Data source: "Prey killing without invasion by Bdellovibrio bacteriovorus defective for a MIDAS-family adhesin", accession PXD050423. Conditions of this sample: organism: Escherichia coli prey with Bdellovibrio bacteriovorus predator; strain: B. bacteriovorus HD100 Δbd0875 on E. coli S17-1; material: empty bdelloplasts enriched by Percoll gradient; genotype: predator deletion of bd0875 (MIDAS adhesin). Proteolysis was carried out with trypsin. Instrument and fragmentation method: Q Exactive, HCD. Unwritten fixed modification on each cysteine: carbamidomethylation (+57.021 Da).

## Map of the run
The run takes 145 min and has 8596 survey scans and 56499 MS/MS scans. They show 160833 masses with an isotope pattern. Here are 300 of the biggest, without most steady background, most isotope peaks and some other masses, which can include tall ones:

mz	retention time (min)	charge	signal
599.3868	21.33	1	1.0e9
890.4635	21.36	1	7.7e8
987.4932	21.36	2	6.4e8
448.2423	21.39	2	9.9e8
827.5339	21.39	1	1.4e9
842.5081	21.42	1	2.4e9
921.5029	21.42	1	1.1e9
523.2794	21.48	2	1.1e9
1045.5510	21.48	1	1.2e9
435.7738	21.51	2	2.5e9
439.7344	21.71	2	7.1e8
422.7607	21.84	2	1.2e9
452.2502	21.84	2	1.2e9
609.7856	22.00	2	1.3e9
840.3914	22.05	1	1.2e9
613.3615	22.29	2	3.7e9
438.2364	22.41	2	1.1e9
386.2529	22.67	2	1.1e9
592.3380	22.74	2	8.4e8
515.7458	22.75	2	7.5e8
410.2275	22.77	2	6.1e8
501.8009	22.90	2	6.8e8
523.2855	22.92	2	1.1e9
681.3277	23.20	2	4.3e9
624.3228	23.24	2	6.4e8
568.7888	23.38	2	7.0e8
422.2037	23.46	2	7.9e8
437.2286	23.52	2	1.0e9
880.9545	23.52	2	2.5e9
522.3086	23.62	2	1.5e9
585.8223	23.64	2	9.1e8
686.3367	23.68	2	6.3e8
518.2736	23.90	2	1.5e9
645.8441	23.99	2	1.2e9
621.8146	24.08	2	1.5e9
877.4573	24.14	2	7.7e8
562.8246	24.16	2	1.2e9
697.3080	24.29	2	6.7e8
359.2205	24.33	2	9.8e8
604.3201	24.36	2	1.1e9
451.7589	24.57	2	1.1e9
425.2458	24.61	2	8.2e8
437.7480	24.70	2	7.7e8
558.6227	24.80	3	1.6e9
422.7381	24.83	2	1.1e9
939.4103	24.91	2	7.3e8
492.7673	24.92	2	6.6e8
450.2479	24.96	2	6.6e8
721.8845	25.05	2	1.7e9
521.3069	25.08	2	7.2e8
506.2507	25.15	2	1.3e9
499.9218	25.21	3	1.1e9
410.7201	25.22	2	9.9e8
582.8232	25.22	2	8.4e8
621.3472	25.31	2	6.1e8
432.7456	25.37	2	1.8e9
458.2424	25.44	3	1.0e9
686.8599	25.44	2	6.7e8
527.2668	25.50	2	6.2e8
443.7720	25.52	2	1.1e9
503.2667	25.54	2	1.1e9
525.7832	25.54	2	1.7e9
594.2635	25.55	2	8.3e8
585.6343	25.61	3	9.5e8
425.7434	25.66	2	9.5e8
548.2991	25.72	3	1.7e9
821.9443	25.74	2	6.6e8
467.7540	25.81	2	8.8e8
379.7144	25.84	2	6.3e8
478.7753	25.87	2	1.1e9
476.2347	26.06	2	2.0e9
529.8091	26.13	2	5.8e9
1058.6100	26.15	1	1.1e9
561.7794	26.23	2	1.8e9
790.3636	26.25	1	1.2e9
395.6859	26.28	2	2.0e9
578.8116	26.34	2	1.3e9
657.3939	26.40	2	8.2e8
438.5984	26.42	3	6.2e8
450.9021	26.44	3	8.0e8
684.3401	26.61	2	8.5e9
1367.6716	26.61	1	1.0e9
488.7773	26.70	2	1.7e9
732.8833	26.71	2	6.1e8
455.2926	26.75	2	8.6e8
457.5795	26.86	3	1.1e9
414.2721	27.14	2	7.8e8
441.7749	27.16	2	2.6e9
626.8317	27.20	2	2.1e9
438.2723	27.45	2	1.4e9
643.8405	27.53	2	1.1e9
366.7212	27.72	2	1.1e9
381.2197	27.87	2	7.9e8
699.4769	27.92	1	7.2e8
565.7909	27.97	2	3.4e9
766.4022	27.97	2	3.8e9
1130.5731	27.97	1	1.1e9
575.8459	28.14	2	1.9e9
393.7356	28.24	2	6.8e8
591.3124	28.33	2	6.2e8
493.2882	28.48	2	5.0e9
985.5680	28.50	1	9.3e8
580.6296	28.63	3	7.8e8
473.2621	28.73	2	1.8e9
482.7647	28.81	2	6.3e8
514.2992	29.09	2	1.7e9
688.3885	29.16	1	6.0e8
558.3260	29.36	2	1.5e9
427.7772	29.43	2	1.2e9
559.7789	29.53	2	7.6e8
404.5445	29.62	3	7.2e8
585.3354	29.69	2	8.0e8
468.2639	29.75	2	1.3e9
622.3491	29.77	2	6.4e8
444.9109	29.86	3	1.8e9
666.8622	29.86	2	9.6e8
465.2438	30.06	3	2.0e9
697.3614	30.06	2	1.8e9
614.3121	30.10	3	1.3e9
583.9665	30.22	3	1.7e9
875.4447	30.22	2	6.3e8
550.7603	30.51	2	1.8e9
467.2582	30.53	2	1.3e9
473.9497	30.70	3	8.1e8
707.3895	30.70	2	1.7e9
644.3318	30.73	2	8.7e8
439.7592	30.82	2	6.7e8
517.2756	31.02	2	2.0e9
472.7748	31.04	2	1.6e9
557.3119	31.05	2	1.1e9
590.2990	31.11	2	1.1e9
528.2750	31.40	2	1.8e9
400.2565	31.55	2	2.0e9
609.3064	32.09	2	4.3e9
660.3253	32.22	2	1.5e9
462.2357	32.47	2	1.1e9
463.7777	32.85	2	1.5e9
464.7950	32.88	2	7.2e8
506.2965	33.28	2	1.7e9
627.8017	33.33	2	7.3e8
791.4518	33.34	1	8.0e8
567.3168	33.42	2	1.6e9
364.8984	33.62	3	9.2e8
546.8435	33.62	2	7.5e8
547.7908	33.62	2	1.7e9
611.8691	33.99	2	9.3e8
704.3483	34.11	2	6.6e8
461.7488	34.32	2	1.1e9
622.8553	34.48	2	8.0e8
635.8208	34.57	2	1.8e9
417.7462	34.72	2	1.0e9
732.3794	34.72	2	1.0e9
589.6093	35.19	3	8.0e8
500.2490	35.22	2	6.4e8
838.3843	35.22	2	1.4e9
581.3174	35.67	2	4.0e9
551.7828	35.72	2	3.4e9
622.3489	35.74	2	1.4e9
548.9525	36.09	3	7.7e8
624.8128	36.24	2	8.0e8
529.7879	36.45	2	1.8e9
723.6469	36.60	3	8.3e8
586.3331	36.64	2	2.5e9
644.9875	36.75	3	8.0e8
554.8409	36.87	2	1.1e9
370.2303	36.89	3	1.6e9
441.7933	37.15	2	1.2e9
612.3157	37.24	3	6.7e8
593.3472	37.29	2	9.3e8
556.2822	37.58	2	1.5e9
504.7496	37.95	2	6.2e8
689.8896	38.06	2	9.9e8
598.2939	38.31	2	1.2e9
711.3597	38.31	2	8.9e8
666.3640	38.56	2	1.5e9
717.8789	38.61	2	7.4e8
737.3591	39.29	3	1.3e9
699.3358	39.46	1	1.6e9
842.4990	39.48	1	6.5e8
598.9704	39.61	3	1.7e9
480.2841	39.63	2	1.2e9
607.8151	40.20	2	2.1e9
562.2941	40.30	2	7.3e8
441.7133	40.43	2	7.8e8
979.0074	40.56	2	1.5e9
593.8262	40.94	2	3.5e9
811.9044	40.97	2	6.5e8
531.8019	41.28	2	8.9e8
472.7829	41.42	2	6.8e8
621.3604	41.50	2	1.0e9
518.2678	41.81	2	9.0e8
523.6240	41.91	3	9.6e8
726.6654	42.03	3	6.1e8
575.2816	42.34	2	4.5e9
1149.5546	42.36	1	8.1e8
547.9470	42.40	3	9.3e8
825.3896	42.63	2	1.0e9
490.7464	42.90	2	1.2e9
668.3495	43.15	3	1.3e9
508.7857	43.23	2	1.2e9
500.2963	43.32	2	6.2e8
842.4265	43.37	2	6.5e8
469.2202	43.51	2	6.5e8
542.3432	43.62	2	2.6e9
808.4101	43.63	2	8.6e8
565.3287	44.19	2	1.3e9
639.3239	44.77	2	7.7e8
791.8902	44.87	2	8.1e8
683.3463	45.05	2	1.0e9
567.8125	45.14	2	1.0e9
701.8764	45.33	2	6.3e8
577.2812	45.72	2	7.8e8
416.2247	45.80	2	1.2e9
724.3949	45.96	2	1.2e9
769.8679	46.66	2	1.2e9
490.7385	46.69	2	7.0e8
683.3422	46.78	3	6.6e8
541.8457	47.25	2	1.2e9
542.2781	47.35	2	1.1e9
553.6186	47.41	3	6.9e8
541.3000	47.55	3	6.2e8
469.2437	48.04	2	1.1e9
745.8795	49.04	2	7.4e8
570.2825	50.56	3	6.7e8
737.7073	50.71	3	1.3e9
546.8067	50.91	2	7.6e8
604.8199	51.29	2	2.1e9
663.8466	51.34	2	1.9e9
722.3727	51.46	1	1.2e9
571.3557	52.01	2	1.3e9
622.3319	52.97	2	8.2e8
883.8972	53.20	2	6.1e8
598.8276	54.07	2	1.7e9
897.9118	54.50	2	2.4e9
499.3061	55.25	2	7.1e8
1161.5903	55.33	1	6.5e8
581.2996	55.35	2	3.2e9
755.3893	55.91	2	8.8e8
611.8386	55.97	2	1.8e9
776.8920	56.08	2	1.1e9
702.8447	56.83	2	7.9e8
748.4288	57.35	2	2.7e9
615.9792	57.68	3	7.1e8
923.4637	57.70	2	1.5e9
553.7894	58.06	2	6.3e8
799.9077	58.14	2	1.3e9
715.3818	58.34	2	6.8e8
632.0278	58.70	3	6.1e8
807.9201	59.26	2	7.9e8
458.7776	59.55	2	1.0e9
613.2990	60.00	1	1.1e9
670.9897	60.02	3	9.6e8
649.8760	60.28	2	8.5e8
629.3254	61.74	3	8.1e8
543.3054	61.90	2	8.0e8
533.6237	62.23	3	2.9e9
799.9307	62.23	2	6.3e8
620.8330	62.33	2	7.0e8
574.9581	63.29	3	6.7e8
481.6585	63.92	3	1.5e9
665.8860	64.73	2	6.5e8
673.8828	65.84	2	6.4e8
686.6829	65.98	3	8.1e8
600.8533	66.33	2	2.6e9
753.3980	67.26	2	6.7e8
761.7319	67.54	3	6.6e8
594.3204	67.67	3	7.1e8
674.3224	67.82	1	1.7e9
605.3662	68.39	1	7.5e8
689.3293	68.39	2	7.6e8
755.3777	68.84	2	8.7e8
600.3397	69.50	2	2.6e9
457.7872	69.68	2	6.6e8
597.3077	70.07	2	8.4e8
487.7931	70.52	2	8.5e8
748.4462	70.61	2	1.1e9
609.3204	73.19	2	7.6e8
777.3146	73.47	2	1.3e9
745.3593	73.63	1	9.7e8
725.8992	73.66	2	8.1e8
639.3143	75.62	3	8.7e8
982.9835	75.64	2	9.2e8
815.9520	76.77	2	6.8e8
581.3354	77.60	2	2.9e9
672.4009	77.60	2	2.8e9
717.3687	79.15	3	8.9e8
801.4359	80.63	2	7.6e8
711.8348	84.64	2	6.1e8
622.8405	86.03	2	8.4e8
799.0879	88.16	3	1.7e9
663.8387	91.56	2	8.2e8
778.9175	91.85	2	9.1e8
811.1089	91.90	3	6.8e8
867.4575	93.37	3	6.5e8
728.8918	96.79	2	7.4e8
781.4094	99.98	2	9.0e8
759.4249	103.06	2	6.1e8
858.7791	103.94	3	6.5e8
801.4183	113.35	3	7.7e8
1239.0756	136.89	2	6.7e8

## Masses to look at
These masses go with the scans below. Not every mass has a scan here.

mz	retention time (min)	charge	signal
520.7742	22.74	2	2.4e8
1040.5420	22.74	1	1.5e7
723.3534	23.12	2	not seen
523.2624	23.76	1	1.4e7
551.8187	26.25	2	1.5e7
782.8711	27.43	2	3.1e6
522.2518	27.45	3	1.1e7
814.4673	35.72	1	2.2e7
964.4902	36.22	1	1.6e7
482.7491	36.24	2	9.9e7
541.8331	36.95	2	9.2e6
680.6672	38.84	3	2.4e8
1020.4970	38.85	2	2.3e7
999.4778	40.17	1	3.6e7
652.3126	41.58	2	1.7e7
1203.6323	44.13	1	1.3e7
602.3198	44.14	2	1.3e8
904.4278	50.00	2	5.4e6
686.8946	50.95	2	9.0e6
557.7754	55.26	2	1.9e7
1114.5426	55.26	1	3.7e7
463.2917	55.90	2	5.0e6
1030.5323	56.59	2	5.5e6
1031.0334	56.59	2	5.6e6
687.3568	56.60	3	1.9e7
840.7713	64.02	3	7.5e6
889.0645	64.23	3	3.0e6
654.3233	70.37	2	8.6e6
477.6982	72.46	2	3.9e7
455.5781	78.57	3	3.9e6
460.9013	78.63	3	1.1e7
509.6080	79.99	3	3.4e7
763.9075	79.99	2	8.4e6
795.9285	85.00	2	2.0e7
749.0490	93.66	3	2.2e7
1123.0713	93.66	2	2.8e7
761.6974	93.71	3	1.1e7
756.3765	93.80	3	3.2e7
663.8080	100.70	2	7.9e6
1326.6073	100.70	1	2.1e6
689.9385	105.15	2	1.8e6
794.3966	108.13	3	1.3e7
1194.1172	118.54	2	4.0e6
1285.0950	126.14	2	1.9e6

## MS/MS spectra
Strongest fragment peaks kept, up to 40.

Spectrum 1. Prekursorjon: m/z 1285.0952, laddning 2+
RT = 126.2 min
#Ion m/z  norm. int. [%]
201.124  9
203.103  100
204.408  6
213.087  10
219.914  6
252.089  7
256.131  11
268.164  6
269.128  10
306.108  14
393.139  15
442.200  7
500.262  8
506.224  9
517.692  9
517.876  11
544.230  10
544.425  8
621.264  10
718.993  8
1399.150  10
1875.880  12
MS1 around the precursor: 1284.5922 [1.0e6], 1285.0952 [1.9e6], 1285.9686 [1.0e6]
What it could be:
#1 VM(ox)TGTDSVIDHWSPYGLGDMLEK isolated at M+2: 25%
#2 VMTGTDSVIDHWSPYGLGDM(ox)LEK isolated at M+2: 10%
#3 anything else: 65%
The site of the modification is ambiguous.
Peak assignments (first sequence): b5 = 506.22, b6 = 621.26, b17 = 1875.88

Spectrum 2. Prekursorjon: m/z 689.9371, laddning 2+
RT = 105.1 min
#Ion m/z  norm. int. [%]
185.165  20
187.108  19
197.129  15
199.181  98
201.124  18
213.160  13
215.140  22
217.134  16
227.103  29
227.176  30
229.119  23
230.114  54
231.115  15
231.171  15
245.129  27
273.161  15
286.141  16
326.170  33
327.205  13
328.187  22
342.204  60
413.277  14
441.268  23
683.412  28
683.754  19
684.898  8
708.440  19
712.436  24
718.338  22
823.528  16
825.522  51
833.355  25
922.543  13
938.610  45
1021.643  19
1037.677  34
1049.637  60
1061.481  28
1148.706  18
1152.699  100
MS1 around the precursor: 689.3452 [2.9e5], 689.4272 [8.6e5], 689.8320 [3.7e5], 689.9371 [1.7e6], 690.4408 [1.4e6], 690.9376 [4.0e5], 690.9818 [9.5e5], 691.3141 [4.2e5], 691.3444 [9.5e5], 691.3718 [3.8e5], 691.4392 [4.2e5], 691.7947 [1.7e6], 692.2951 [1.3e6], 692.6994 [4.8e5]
What it could be:
#1 LIDVLLRPEVLV: 99%
Peak assignments: y2 = 231.17, y6 = 712.44, y7 = 825.52, y8 = 938.61, y9 = 1037.68, y10 = 1152.70, b2 = 227.18, b3 = 342.20, b4 = 441.27, b9 = 1049.64, b10 = 1148.71, y2-H2O = 213.16, a2 = 199.18, a4 = 413.28, a9 = 1021.64, int ID-CO = 201.12, int PE = 227.10, int ID = 229.12, int PEV = 326.17, int IDV = 328.19

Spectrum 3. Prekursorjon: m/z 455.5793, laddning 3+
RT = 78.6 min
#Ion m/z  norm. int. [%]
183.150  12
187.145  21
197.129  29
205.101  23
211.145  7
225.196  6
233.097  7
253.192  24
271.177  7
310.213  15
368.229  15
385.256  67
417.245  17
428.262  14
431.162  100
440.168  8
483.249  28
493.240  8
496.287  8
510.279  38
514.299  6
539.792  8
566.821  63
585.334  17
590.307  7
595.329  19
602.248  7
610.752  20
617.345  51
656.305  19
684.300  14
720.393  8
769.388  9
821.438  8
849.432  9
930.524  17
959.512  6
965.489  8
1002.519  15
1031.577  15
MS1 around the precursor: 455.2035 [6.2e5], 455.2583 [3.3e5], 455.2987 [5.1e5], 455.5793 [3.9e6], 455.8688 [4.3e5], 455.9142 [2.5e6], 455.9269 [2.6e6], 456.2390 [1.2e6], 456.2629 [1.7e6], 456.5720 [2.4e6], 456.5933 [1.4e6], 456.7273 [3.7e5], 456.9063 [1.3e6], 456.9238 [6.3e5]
What it could be: unassigned

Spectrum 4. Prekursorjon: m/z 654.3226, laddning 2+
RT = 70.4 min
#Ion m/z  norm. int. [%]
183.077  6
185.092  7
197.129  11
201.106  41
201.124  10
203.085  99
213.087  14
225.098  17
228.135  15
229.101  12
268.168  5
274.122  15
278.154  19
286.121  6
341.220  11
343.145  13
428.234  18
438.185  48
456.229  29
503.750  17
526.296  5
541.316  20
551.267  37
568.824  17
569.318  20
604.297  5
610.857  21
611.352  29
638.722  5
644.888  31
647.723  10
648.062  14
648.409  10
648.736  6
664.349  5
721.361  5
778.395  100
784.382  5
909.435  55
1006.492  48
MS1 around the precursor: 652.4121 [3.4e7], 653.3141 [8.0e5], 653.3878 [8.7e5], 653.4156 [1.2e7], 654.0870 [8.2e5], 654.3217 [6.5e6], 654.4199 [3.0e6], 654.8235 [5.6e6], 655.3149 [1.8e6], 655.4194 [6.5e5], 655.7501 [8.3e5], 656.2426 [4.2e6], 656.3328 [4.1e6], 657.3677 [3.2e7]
What it could be:
#1 AMVPMGGLLCMK: 99%
Peak assignments: y2 = 278.15, y3 = 438.19, y4 = 551.27, y5 = 664.35, y7 = 778.40, y8 = 909.44, y9 = 1006.49, y9++ = 503.75, b2 = 203.09, int VP = 197.13, int PM-CO = 201.11, int GGL = 228.14, int PM = 229.10, int LC = 274.12, int PMG = 286.12, int GGLL = 341.22, int PMGG = 343.15, int PMGGL = 456.23

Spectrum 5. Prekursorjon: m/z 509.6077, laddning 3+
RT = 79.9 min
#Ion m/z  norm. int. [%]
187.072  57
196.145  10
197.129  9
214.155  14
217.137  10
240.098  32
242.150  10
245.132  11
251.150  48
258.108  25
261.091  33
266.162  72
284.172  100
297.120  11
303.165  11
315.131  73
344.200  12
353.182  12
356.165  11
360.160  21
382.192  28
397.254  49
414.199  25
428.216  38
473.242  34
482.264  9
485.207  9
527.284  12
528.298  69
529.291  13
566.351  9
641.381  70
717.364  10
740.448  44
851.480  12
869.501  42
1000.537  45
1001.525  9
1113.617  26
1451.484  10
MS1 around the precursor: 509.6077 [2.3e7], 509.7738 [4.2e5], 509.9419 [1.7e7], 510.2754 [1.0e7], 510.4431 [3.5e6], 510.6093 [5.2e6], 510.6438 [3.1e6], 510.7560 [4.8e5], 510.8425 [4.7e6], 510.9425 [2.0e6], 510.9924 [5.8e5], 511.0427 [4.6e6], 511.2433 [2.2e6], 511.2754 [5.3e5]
What it could be:
#1 VGEQLMEVLMLHK: 99%
Peak assignments: y2 = 284.17, y3 = 397.25, y4 = 528.30, y5 = 641.38, y6 = 740.45, y7 = 869.50, y8 = 1000.54, y9 = 1113.62, b4 = 414.20, b5 = 527.28, y2-H2O = 266.16, y7-H2O = 851.48, int GE = 187.07, int QL-CO = 214.16, int LM-CO = 217.14, int EQ-H2O = 240.10, int QL = 242.15, int LM = 245.13, int LH = 251.15, int EQ = 258.11, int ME = 261.09, int GEQ-H2O = 297.12, int GEQ = 315.13, int VLM = 344.20, int MEV = 360.16, int MLH = 382.19, int GEQL = 428.22, int LMEV = 473.24

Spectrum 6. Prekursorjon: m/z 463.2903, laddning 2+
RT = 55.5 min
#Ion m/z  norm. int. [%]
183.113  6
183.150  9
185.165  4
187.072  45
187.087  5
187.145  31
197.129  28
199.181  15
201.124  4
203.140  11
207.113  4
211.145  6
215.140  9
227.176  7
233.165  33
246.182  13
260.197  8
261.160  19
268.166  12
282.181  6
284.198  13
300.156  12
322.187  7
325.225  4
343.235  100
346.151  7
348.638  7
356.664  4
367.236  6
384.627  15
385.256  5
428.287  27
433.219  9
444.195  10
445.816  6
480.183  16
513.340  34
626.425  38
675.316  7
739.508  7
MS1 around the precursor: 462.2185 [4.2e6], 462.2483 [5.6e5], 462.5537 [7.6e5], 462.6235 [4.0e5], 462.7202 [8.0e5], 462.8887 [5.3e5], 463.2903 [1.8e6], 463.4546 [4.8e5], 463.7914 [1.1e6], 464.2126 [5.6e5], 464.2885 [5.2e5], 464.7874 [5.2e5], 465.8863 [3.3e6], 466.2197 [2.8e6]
What it could be:
#1 DALLGLPVK: 99%
Peak assignments: y2 = 246.18, y3 = 343.24, y5 = 513.34, y6 = 626.43, y7 = 739.51, b2 = 187.07, b3 = 300.16, y3-H2O = 325.23, int LP-CO = 183.15, int PV = 197.13, int LL-CO = 199.18, int LP = 211.15, int LL = 227.18, int GLP = 268.17, int LLG = 284.20, int GLPV = 367.24

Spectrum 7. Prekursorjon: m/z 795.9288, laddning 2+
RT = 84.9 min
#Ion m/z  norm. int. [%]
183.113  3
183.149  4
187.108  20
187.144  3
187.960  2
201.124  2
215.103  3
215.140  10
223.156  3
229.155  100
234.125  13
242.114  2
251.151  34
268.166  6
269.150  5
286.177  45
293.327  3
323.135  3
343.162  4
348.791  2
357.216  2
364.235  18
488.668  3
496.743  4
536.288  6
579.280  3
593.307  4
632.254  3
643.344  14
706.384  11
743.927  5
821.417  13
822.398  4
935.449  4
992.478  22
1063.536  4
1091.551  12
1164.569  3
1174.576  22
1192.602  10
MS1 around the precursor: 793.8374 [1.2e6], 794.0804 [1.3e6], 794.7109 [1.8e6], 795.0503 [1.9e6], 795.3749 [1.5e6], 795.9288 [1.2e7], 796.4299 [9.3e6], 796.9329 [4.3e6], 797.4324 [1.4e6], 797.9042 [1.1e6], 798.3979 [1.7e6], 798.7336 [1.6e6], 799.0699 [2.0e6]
What it could be:
#1 LHIGDGLDNGVTIGPL: 99%
Peak assignments: y2 = 229.16, y3 = 286.18, b2 = 251.15, b3 = 364.24, b5 = 536.29, b6 = 593.31, b7 = 706.38, b8 = 821.42, b9 = 935.45, b10 = 992.48, b10++ = 496.74, b11 = 1091.55, b12 = 1192.60, y3-H2O = 268.17, b12-H2O = 1174.58, a2 = 223.16, int VT-H2O = 183.11, int TI-CO = 187.14, int VT = 201.12, int TI = 215.14, int LDN = 343.16

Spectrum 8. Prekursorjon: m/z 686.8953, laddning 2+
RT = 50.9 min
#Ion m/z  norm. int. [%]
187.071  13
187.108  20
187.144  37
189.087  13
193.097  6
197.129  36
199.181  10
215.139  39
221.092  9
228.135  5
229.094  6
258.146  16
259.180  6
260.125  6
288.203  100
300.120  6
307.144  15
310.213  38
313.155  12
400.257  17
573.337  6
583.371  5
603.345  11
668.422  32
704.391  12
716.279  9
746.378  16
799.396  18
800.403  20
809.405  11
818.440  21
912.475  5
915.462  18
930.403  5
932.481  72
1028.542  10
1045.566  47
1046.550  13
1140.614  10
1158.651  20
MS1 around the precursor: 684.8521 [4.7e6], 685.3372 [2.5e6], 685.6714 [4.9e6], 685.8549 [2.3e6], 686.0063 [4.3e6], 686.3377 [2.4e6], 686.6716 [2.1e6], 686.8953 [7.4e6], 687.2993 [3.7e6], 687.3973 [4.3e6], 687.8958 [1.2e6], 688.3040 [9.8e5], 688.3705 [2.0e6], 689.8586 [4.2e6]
What it could be:
#1 ITIINNTLSDIR: 99%
Peak assignments: y2 = 288.20, y5 = 603.35, y6 = 704.39, y7 = 818.44, y8 = 932.48, y9 = 1045.57, y10 = 1158.65, b2 = 215.14, y8-NH3 = 915.46, y9-NH3 = 1028.54, b2-H2O = 197.13, b3-H2O = 310.21, a2 = 187.14, int IN = 228.14, int NN = 229.09

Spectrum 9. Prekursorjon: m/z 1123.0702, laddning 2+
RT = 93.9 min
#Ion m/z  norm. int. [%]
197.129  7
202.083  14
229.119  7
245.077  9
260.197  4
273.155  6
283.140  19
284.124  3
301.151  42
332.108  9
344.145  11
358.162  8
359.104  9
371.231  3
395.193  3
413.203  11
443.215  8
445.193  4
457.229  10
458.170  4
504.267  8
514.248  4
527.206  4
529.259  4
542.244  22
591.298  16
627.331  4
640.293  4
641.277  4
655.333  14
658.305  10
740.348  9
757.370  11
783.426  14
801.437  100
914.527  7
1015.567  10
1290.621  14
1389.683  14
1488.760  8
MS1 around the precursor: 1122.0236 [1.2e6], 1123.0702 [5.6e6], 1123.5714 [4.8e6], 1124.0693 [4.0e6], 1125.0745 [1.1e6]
What it could be:
#1 NSVIDEVVVCDTIPLSDEIK: 99%
Peak assignments: y2 = 260.20, y4 = 504.27, y5 = 591.30, y7 = 801.44, y8 = 914.53, y9 = 1015.57, y11 = 1290.62, y12 = 1389.68, y13 = 1488.76, b2 = 202.08, b3 = 301.15, b5 = 529.26, b6 = 658.31, b7 = 757.37, y3-H2O = 371.23, y7-H2O = 783.43, b3-H2O = 283.14, b3-NH3 = 284.12, b6-H2O = 640.29, b6-NH3 = 641.28, b7-NH3 = 740.35, a3 = 273.16, int ID = 229.12, int DE = 245.08, int SDE = 332.11, int DEV = 344.15, int IDE = 358.16, int PLSD = 413.20, int DEVV = 443.22, int LSDE = 445.19, int VIDE = 457.23, int PLSDE = 542.24, int PLSDEI = 655.33

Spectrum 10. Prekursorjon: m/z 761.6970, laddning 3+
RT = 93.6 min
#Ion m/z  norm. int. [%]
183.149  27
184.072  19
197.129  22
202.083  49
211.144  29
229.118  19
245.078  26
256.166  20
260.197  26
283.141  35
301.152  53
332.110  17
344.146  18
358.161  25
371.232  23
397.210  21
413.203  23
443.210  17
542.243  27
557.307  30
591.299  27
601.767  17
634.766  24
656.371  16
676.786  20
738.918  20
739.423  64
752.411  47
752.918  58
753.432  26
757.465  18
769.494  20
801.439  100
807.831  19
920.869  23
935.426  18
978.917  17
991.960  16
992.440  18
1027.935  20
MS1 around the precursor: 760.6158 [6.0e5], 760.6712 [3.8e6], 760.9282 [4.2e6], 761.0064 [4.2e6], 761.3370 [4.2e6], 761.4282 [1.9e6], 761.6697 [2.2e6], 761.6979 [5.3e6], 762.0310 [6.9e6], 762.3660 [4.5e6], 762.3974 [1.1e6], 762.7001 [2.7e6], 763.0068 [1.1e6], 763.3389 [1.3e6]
What it could be:
#1 NSVIDEVVVCDTIPLSDEIK, carrying a calcium ion in place of two protons (+37.947 Da) at an undetermined site: 40%
#2 anything else: 60%
Peak assignments: y2 = 260.20, y5 = 591.30, y7 = 801.44, y16++ = 935.43, y17++ = 991.96, b2 = 202.08, b3 = 301.15, y3-H2O = 371.23, b2-H2O = 184.07, b3-H2O = 283.14, b4-NH3 = 397.21, int SDE = 332.11, int DEI = 358.16, int PLSD = 413.20, int PLSDE = 542.24

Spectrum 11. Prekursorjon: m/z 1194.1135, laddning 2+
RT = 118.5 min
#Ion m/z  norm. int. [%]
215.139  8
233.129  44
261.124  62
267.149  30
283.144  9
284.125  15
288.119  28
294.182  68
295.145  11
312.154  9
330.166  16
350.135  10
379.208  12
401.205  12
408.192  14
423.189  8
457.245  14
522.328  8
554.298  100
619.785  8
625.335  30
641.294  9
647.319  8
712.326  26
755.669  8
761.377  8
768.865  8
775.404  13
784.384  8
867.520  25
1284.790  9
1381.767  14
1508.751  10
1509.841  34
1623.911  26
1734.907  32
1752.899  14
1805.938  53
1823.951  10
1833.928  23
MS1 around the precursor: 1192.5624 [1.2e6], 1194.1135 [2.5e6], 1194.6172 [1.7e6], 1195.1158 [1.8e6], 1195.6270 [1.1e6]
What it could be: not identified

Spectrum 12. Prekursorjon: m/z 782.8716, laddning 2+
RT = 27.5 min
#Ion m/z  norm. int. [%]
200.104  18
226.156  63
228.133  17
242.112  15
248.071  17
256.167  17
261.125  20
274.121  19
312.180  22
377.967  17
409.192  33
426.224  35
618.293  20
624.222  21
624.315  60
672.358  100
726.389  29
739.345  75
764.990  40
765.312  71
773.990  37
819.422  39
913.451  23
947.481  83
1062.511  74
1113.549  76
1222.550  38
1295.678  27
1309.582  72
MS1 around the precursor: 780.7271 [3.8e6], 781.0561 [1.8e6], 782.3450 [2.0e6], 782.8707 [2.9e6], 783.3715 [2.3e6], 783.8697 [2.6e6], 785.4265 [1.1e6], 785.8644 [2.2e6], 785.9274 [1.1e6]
What it could be:
#1 AALSCDQFFVNHR: 99%
Peak assignments: y2 = 312.18, y3 = 426.22, y5 = 672.36, y6 = 819.42, y7 = 947.48, y8 = 1062.51, y9 = 1222.55, y10 = 1309.58, b3 = 256.17, y3-NH3 = 409.19, int SC = 248.07

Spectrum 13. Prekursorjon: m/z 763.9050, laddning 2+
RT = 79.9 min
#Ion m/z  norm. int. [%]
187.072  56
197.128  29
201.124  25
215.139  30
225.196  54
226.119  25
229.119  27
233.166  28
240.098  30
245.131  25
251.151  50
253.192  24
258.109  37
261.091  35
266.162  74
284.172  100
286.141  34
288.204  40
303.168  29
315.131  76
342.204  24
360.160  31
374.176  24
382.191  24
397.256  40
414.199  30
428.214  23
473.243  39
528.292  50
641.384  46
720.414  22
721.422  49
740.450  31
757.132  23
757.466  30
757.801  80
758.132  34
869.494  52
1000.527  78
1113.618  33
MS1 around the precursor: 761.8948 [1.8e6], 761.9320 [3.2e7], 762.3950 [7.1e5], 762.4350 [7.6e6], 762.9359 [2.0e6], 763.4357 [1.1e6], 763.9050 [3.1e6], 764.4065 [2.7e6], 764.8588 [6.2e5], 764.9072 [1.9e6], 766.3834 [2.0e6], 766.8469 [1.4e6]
The same neutral mass as scan 5, at another charge and at about the same time. Recurring here: scan 5's y2, y3, y4, y5, y6, y7, y8 and y9.
What it could be:
#1 VGEQLMEVLMLHK: 99%
Peak assignments: y2 = 284.17, y3 = 397.26, y4 = 528.29, y5 = 641.38, y6 = 740.45, y7 = 869.49, y8 = 1000.53, y9 = 1113.62, b3 = 286.14, b4 = 414.20, y2-H2O = 266.16, int GEQ = 315.13, int EVL = 342.20, int MEV = 360.16, int LME = 374.18, int MLH = 382.19, int GEQL = 428.21, int LMEV = 473.24

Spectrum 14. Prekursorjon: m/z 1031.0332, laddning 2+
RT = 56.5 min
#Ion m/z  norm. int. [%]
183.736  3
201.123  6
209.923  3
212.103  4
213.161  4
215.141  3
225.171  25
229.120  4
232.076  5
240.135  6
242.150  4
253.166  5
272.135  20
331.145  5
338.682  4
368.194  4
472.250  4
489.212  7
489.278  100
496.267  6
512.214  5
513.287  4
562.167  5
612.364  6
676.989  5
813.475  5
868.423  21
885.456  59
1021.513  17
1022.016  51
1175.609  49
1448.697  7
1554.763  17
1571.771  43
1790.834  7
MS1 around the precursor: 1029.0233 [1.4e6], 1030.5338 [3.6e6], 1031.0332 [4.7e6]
What it could be:
#1 RIWGVTGDSLNGLSDSLNR isolated at M+1: 90%
Peak assignments: y4 = 489.28, y11 = 1175.61, y14 = 1448.70, y17 = 1790.83, b4 = 513.29, b5 = 612.36, b8 = 885.46, b15 = 1571.77, y2-NH3 = 272.14, y4-NH3 = 472.25, b2-NH3 = 253.17, b4-NH3 = 496.27, b8-NH3 = 868.42, b15-NH3 = 1554.76, parent-H2O++ = 1021.51, parent-NH3++ = 1022.02, int VT = 201.12

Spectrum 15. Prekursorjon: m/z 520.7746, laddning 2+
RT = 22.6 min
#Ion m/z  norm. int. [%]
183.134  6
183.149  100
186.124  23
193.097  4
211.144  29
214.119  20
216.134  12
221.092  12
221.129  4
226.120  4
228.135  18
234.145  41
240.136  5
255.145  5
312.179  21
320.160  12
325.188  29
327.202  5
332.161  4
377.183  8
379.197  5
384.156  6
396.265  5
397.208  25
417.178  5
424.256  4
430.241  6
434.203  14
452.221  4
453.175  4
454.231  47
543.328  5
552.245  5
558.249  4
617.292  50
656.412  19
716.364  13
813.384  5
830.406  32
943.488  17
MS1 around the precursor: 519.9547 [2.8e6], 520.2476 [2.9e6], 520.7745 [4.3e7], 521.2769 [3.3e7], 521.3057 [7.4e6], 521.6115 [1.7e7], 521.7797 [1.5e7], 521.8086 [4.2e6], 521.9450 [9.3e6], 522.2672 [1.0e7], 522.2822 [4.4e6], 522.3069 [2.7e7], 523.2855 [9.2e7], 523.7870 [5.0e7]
What it could be:
#1 PLNVYGYSK: 99%
Peak assignments: y2 = 234.15, y3 = 397.21, y4 = 454.23, y5 = 617.29, y6 = 716.36, y7 = 830.41, y8 = 943.49, b2 = 211.14, b3 = 325.19, b4 = 424.26, y2-H2O = 216.13, y3-H2O = 379.20, y7-NH3 = 813.38, a2 = 183.15, int NV-CO = 186.12, int YG-CO = 193.10, int NV = 214.12, int YG = 221.09, int LN = 228.14, int VYG = 320.16, int LNV = 327.20, int NVY = 377.18, int YGY = 384.16, int NVYG = 434.20

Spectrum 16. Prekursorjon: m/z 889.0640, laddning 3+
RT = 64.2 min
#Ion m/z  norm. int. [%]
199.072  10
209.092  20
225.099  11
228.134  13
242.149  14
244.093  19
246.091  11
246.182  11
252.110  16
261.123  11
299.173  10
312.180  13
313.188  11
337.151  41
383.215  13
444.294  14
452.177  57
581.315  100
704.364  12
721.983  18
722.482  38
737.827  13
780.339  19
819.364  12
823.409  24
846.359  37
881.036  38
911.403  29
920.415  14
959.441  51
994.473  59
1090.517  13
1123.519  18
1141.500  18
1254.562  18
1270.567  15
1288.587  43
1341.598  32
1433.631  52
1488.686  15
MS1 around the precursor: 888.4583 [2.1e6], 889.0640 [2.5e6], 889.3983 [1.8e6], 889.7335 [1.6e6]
What it could be:
#1 QPQDIDTMFTFSMEGNNQPTAHR: 90%
Peak assignments: y2 = 312.18, y3 = 383.22, y5 = 581.32, y7 = 823.41, y9 = 994.47, y10 = 1123.52, y11 = 1254.56, y12 = 1341.60, y13 = 1488.69, y8-NH3 = 920.42, b2-NH3 = 209.09, b3-NH3 = 337.15, b4-NH3 = 452.18, b7-H2O = 780.34, b8-H2O = 911.40, int QD = 244.09

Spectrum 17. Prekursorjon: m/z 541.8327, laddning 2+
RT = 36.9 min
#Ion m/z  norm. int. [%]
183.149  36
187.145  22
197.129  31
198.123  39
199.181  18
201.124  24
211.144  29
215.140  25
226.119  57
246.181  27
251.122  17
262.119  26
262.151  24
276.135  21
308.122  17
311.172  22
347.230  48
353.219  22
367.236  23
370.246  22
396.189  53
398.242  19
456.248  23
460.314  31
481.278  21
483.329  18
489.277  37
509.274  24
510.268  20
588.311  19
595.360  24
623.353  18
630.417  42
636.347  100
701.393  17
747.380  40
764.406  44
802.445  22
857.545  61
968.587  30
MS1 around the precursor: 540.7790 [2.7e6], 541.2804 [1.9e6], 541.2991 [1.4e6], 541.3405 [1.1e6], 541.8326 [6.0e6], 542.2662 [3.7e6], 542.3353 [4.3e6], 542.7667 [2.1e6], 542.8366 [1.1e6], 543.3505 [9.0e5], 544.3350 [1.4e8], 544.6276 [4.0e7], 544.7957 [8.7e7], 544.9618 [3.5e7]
What it could be:
#1 PQGGIGLLTVK: 99%
Peak assignments: y2 = 246.18, y3 = 347.23, y4 = 460.31, y6 = 630.42, y9 = 857.55, b2 = 226.12, b6 = 510.27, b7 = 623.35, y10-NH3 = 968.59, a2 = 198.12, a7 = 595.36

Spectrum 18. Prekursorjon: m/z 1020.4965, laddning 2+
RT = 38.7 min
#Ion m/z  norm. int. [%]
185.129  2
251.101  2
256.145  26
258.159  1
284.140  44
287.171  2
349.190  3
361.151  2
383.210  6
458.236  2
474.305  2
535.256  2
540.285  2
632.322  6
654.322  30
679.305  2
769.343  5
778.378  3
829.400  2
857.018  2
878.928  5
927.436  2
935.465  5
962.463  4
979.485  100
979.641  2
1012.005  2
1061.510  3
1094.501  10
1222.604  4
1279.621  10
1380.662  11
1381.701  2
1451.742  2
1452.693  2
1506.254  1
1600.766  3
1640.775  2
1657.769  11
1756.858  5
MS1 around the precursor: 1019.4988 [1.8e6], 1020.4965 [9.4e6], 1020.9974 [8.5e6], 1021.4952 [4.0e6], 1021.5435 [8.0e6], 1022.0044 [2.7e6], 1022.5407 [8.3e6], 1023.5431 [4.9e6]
What it could be:
#1 PWVGGYTGKDPLDNTYTR: 99%
Peak assignments: y4 = 540.29, y5 = 654.32, y6 = 769.34, y8 = 979.49, y9 = 1094.50, y10 = 1222.60, y11 = 1279.62, y12 = 1380.66, y14 = 1600.77, y15 = 1657.77, y15++ = 829.40, y16 = 1756.86, y16++ = 878.93, b2 = 284.14, b3 = 383.21, b10 = 1061.51, y2-H2O = 258.16, y8-NH3 = 962.46, y15-NH3 = 1640.78, a2 = 256.15, int TGK = 287.17

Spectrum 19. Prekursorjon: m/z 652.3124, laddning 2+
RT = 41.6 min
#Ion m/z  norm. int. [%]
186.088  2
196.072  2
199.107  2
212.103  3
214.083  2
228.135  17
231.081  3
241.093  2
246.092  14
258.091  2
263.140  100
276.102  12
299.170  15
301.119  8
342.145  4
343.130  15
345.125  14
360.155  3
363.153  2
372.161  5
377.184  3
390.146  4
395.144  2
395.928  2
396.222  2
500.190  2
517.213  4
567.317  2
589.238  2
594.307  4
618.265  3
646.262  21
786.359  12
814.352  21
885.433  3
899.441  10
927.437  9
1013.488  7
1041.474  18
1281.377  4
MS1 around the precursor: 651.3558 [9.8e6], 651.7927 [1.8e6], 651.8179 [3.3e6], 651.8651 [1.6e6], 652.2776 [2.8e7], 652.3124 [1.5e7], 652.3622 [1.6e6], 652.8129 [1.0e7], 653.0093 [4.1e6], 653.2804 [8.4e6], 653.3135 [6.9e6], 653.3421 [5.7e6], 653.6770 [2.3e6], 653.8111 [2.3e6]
What it could be:
#1 CRAEEPALNML: 99%
Peak assignments: y2 = 263.14, y3 = 377.18, b4 = 517.21, b5 = 646.26, b6++ = 372.16, b7 = 814.35, b8 = 927.44, b9 = 1041.47, y3-NH3 = 360.16, b4-NH3 = 500.19, b6-H2O++ = 363.15, a5 = 618.27, a7 = 786.36, a8 = 899.44, a9 = 1013.49, int LN = 228.14, int NM = 246.09, int ALN = 299.17, int PALN = 396.22

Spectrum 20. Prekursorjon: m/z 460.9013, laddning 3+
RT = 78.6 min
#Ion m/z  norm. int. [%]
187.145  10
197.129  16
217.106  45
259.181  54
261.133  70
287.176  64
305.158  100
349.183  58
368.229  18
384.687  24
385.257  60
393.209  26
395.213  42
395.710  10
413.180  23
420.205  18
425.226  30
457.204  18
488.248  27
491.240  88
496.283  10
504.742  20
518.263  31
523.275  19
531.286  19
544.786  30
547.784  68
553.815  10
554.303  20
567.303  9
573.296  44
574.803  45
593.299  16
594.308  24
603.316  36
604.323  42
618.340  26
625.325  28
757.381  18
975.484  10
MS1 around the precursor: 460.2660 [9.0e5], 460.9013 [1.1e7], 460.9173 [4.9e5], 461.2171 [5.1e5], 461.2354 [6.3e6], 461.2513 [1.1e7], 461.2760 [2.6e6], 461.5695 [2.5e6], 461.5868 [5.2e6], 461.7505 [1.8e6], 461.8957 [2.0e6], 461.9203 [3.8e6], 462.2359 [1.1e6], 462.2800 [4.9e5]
What it could be:
#1 MTIGEIIAEPLR with a calcium ion in place of two protons (+37.947 Da); the site is not settled: 40%
#2 anything else: 60%
Peak assignments: y3 = 385.26, y9++ = 518.26, y10++ = 574.80, y11++ = 625.33, y3-NH3 = 368.23, y4-H2O = 496.28

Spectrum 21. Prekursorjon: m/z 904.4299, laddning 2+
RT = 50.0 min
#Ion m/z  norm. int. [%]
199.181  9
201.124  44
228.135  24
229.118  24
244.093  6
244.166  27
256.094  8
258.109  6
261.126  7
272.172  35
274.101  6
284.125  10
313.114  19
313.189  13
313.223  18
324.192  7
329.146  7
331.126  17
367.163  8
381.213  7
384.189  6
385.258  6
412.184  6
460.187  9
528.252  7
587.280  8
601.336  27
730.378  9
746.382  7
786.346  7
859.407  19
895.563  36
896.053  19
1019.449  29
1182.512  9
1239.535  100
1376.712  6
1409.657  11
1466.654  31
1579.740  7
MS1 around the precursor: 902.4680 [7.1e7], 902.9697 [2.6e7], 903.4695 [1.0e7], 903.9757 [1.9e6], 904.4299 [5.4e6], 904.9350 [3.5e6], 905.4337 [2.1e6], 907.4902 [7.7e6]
What it could be:
#1 EVLGGIGYCEESELPR: 99%
Peak assignments: y2 = 272.17, y3 = 385.26, y5 = 601.34, y6 = 730.38, y7 = 859.41, y8 = 1019.45, y9 = 1182.51, y10 = 1239.54, y12 = 1409.66, y13 = 1466.65, y14 = 1579.74, b2 = 229.12, b3-H2O = 324.19, b4-H2O = 381.21, a2 = 201.12, int LGG = 228.14

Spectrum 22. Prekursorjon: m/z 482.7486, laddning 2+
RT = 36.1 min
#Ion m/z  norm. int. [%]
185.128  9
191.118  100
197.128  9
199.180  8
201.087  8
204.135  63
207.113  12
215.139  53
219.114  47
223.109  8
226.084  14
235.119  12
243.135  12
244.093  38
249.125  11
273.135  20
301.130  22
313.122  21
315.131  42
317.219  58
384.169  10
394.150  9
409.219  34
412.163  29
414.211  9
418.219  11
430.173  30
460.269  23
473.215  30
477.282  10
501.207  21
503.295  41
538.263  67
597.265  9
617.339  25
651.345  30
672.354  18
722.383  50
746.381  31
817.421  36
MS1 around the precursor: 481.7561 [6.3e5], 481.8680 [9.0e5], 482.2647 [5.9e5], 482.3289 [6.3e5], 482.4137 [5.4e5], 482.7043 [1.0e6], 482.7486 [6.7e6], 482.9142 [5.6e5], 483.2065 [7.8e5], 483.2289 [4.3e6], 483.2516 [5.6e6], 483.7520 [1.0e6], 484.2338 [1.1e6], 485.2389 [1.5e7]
What it could be:
#1 FAENWLGK: 99%
Peak assignments: y2 = 204.14, y3 = 317.22, y4 = 503.30, y5 = 617.34, y6 = 746.38, y7 = 817.42, y7++ = 409.22, b2 = 219.11, a2 = 191.12, int AEN = 315.13, int ENW-H2O = 412.16, int NWL = 414.21, int ENW = 430.17, int AENW = 501.21

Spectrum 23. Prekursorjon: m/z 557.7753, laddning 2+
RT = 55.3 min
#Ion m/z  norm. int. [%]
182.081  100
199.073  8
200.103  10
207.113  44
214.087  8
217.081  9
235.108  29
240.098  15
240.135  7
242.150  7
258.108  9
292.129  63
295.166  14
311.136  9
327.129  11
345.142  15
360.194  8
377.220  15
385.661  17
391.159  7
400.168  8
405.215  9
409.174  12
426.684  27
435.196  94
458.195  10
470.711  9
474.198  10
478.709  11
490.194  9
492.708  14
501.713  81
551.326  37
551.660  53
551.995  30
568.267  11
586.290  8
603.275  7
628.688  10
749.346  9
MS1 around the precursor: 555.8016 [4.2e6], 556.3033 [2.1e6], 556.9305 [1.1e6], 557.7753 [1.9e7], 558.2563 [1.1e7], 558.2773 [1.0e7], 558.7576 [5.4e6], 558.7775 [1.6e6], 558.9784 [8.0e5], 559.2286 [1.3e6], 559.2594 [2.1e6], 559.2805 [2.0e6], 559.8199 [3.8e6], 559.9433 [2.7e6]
What it could be:
#1 YAGLSEQALY: 99%
Peak assignments: y1 = 182.08, y2 = 295.17, b2 = 235.11, b3 = 292.13, b4 = 405.22, b7 = 749.35, b6-H2O = 603.28, a2 = 207.11, a4 = 377.22, int AGL = 242.15, int SEQ-H2O = 327.13, int SEQ = 345.14

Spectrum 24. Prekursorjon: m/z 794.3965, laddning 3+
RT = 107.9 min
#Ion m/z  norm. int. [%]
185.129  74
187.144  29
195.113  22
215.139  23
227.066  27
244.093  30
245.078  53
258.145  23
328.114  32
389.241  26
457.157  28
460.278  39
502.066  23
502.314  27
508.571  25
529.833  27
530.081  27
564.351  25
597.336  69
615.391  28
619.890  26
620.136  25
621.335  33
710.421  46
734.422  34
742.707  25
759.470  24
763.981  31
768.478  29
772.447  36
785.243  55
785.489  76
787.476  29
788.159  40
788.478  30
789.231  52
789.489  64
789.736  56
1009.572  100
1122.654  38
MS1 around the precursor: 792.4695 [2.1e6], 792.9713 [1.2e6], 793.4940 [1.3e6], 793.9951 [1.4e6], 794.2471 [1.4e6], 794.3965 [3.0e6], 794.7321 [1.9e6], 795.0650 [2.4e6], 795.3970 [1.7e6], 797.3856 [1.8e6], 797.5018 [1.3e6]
What it could be:
#1 LAEDETLDENELGEILHAIEK: 90%
Peak assignments: y3 = 389.24, y4 = 460.28, y5 = 597.34, y6 = 710.42, y9 = 1009.57, y10 = 1122.65, b2 = 185.13, y2-H2O = 258.15

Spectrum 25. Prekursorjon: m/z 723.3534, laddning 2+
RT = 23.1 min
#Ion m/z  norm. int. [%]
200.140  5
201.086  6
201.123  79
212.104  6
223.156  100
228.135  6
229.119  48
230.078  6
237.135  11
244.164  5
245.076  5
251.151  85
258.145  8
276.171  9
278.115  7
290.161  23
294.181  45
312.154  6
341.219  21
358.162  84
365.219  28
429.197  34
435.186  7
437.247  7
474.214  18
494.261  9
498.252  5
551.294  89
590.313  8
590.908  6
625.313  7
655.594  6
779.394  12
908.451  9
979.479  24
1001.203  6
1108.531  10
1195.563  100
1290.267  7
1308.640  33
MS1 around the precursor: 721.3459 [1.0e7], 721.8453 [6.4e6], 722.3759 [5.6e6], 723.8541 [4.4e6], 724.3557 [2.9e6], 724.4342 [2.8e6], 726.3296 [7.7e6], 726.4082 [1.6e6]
What it could be:
#1 HLSEAEIDNYVR: 99%
Peak assignments: y3 = 437.25, y4 = 551.29, y6 = 779.39, y7 = 908.45, y8 = 979.48, y9 = 1108.53, y10 = 1195.56, y11 = 1308.64, b2 = 251.15, a2 = 223.16, int EA = 201.09, int LS = 201.12, int ID = 229.12, int DN = 230.08, int NY = 278.12, int EID = 358.16, int AEID = 429.20

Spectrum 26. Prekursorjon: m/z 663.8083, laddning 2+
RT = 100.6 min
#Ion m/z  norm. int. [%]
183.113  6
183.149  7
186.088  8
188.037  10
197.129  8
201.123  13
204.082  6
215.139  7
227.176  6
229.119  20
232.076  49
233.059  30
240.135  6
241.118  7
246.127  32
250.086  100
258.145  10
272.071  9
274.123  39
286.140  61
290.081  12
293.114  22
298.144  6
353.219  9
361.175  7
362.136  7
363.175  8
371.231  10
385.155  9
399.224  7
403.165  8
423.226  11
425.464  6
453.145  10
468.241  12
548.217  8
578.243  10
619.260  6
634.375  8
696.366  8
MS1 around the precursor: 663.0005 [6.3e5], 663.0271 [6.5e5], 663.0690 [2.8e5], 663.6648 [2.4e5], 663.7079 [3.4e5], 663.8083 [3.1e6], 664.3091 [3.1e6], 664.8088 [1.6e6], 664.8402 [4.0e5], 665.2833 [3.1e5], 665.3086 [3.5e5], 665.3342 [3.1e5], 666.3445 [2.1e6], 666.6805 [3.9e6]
What it could be:
#1 LDGLYECILCA: 99%
Peak assignments: y2 = 250.09, y3 = 363.18, b2 = 229.12, b3 = 286.14, b4 = 399.22, y2-H2O = 232.08, a2 = 201.12, a3 = 258.15, a4 = 371.23, int ECI-H2O = 385.16, int ECI = 403.17, int YEC = 453.15

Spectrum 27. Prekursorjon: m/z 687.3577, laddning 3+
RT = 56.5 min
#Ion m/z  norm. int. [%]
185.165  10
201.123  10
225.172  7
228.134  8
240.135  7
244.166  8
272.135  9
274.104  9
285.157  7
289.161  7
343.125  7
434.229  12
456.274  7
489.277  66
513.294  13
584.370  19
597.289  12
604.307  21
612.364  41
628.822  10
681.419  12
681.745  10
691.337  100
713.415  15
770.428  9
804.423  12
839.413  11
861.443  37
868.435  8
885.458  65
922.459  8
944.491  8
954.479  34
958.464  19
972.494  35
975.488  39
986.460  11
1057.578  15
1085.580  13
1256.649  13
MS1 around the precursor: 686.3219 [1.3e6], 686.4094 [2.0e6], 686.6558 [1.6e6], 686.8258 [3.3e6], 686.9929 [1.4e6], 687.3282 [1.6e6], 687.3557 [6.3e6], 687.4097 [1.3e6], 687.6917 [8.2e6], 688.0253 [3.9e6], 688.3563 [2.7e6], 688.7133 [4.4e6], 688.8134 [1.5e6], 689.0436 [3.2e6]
What it could be:
#1 RIWGVTGDSLNGLSDSLNR: 99%
Peak assignments: y2 = 289.16, y4 = 489.28, y5 = 604.31, y6 = 691.34, y7 = 804.42, y8 = 861.44, y9 = 975.49, b3 = 456.27, b4 = 513.29, b5 = 612.36, b6 = 713.42, b7 = 770.43, b8 = 885.46, b9 = 972.49, b10 = 1085.58, b12 = 1256.65, b12++ = 628.82, y2-NH3 = 272.14, y9-NH3 = 958.46, b8-NH3 = 868.44, b8-H2O++ = 434.23, b9-H2O = 954.48, a5 = 584.37, a9 = 944.49, a10 = 1057.58, int VT = 201.12, int LN = 228.13, int TGD = 274.10, int LNG = 285.16

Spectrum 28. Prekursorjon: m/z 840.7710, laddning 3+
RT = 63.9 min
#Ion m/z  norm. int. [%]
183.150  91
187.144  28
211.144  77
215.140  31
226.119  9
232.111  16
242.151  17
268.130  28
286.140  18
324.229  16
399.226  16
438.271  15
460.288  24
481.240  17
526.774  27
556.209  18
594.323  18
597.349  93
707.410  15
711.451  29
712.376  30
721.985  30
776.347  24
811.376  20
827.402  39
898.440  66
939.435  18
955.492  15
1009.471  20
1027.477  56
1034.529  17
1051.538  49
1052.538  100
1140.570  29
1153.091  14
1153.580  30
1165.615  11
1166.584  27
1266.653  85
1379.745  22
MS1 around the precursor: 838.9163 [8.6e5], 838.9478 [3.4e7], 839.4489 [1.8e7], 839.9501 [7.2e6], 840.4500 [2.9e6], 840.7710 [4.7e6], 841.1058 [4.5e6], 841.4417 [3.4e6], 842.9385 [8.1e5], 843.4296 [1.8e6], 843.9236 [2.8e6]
What it could be:
#1 LTIQVRPPMDDLLEADDHTIAR isolated at M+1: 90%
Peak assignments: y4 = 460.29, y5 = 597.35, y6 = 712.38, y7 = 827.40, y8 = 898.44, y9 = 1027.48, y10 = 1140.57, y20++ = 1153.09, b2 = 215.14, b6 = 711.45, b11 = 1266.65, b12 = 1379.75, y9-H2O = 1009.47, b4-H2O = 438.27, a2 = 187.14, int IQ = 242.15, int PPMDD = 556.21

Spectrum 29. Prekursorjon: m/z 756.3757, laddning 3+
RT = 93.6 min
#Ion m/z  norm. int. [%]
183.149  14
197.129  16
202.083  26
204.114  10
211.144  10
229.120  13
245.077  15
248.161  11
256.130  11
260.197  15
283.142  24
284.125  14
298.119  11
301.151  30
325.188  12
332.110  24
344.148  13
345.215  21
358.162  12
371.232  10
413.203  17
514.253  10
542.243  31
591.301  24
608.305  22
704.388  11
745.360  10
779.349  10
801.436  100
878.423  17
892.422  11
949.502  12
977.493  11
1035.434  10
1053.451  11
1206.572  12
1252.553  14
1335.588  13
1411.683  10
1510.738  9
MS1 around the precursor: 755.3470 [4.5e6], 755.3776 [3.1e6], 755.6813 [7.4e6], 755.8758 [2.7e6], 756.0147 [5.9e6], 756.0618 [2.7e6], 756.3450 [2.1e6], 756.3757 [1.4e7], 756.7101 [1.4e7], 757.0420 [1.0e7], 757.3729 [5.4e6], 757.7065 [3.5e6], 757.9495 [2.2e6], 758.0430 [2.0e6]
What it could be:
#1 NSVIDEVVVCDTIPLSDEIK plus a sodium ion in place of a proton (+21.982 Da), site not determined: 40%
#2 anything else: 60%
Peak assignments: y2 = 260.20, y5 = 591.30, y6 = 704.39, y7 = 801.44, y12 = 1411.68, y13 = 1510.74, b2 = 202.08, b3 = 301.15, b11 = 1252.55, y3-H2O = 371.23, b3-H2O = 283.14, b3-NH3 = 284.13, b12-H2O = 1335.59, int IP-CO = 183.15, int IP = 211.14, int ID = 229.12, int DE = 245.08, int SDE = 332.11, int DEV = 344.15, int IDE = 358.16, int PLSD = 413.20, int PLSDE = 542.24

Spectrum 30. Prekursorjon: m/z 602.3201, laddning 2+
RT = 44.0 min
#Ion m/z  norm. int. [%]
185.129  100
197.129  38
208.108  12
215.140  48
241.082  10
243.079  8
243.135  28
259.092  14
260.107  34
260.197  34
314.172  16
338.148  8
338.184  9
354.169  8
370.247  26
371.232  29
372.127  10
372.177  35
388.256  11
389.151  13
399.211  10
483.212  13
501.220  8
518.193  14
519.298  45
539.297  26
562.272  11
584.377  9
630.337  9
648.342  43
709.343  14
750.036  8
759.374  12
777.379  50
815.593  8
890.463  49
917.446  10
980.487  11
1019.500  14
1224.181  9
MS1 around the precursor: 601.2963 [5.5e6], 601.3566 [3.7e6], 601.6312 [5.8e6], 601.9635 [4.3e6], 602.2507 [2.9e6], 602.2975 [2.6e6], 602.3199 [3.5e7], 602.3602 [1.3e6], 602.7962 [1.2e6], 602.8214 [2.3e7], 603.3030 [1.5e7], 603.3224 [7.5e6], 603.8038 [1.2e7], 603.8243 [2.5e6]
What it could be:
#1 ALEIEEMQLK: 99%
Peak assignments: y2 = 260.20, y3 = 388.26, y4 = 519.30, y5 = 648.34, y6 = 777.38, y7 = 890.46, y8 = 1019.50, b2 = 185.13, b3 = 314.17, y3-H2O = 370.25, y3-NH3 = 371.23, y5-H2O = 630.34, y6-H2O = 759.37, int LE-CO = 215.14, int EE-H2O = 241.08, int LE = 243.14, int EE = 259.09, int MQ = 260.11, int EIE-H2O = 354.17, int EIE = 372.18, int EMQ = 389.15, int EIEE = 501.22, int EEMQ = 518.19

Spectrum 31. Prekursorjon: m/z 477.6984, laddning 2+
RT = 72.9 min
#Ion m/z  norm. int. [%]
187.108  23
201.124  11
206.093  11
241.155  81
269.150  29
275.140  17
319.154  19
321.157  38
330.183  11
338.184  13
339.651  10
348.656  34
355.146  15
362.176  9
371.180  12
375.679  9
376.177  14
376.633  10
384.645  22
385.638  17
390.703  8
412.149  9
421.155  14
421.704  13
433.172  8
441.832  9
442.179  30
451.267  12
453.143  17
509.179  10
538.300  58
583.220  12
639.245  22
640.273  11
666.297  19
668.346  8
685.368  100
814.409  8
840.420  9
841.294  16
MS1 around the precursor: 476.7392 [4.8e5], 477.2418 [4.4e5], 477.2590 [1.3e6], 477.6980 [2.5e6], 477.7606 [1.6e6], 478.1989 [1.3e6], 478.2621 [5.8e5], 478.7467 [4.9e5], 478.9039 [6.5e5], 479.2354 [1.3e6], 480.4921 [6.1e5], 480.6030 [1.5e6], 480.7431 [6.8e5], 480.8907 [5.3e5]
What it could be: none found

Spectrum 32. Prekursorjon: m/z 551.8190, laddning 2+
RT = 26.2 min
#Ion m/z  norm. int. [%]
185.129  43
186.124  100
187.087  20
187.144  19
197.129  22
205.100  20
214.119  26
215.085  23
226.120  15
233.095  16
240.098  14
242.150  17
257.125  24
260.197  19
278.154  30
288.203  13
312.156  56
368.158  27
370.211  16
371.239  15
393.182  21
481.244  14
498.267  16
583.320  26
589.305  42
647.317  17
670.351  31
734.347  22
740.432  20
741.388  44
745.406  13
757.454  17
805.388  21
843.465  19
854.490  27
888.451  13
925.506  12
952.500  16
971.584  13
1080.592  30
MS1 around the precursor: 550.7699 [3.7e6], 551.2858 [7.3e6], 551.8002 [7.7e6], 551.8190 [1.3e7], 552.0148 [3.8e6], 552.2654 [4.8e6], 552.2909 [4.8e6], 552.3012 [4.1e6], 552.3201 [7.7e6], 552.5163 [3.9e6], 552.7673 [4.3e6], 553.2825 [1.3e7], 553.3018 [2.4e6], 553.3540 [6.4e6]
What it could be:
#1 MTLQQQIIK: 90%
Peak assignments: y2 = 260.20, y6 = 757.45, y8 = 971.58, b2 = 233.10, y6-NH3 = 740.43, b2-H2O = 215.09, a2 = 205.10

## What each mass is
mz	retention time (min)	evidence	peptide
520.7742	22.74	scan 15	PLNVYGYSK
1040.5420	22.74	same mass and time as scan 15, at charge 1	PLNVYGYSK
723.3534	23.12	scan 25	HLSEAEIDNYVR
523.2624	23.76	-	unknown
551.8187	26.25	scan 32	MTLQQQIIK
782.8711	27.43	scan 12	AALSCDQFFVNHR
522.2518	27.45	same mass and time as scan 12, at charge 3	AALSCDQFFVNHR
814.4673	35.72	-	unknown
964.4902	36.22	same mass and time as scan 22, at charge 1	FAENWLGK
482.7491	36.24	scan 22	FAENWLGK
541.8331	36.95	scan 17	PQGGIGLLTVK
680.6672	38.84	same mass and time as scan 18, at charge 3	PWVGGYTGKDPLDNTYTR
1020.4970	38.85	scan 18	PWVGGYTGKDPLDNTYTR
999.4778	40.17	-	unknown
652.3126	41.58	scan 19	CRAEEPALNML
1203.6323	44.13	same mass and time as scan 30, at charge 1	ALEIEEMQLK
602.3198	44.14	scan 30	ALEIEEMQLK
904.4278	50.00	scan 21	EVLGGIGYCEESELPR
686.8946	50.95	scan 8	ITIINNTLSDIR
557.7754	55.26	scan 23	YAGLSEQALY
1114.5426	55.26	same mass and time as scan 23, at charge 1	YAGLSEQALY
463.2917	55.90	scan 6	DALLGLPVK
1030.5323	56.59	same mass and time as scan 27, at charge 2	RIWGVTGDSLNGLSDSLNR
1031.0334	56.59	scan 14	RIWGVTGDSLNGLSDSLNR isolated at M+1
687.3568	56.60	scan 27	RIWGVTGDSLNGLSDSLNR
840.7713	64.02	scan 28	LTIQVRPPMDDLLEADDHTIAR isolated at M+1
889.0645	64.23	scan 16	QPQDIDTMFTFSMEGNNQPTAHR
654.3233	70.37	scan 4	AMVPMGGLLCMK
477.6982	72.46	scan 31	unknown
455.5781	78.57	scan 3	unknown
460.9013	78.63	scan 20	MTIGEIIAEPLR with a calcium ion in place of two protons (+37.947 Da) (unlocalised) (only a guess)
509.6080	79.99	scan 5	VGEQLMEVLMLHK
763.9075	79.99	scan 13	VGEQLMEVLMLHK
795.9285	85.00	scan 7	LHIGDGLDNGVTIGPL
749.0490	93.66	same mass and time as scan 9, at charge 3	NSVIDEVVVCDTIPLSDEIK
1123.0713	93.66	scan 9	NSVIDEVVVCDTIPLSDEIK
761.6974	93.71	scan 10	NSVIDEVVVCDTIPLSDEIK and a calcium ion in place of two protons (+37.947 Da), position not fixed by the fragments (only a guess)
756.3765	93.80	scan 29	NSVIDEVVVCDTIPLSDEIK with a sodium ion in place of a proton (+21.982 Da) (unlocalised) (only a guess)
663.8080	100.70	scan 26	LDGLYECILCA
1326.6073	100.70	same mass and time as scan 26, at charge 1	LDGLYECILCA
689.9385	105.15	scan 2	LIDVLLRPEVLV
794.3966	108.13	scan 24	LAEDETLDENELGEILHAIEK
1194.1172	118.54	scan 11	unknown
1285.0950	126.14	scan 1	VM(ox)TGTDSVIDHWSPYGLGDMLEK isolated at M+2 (only a guess)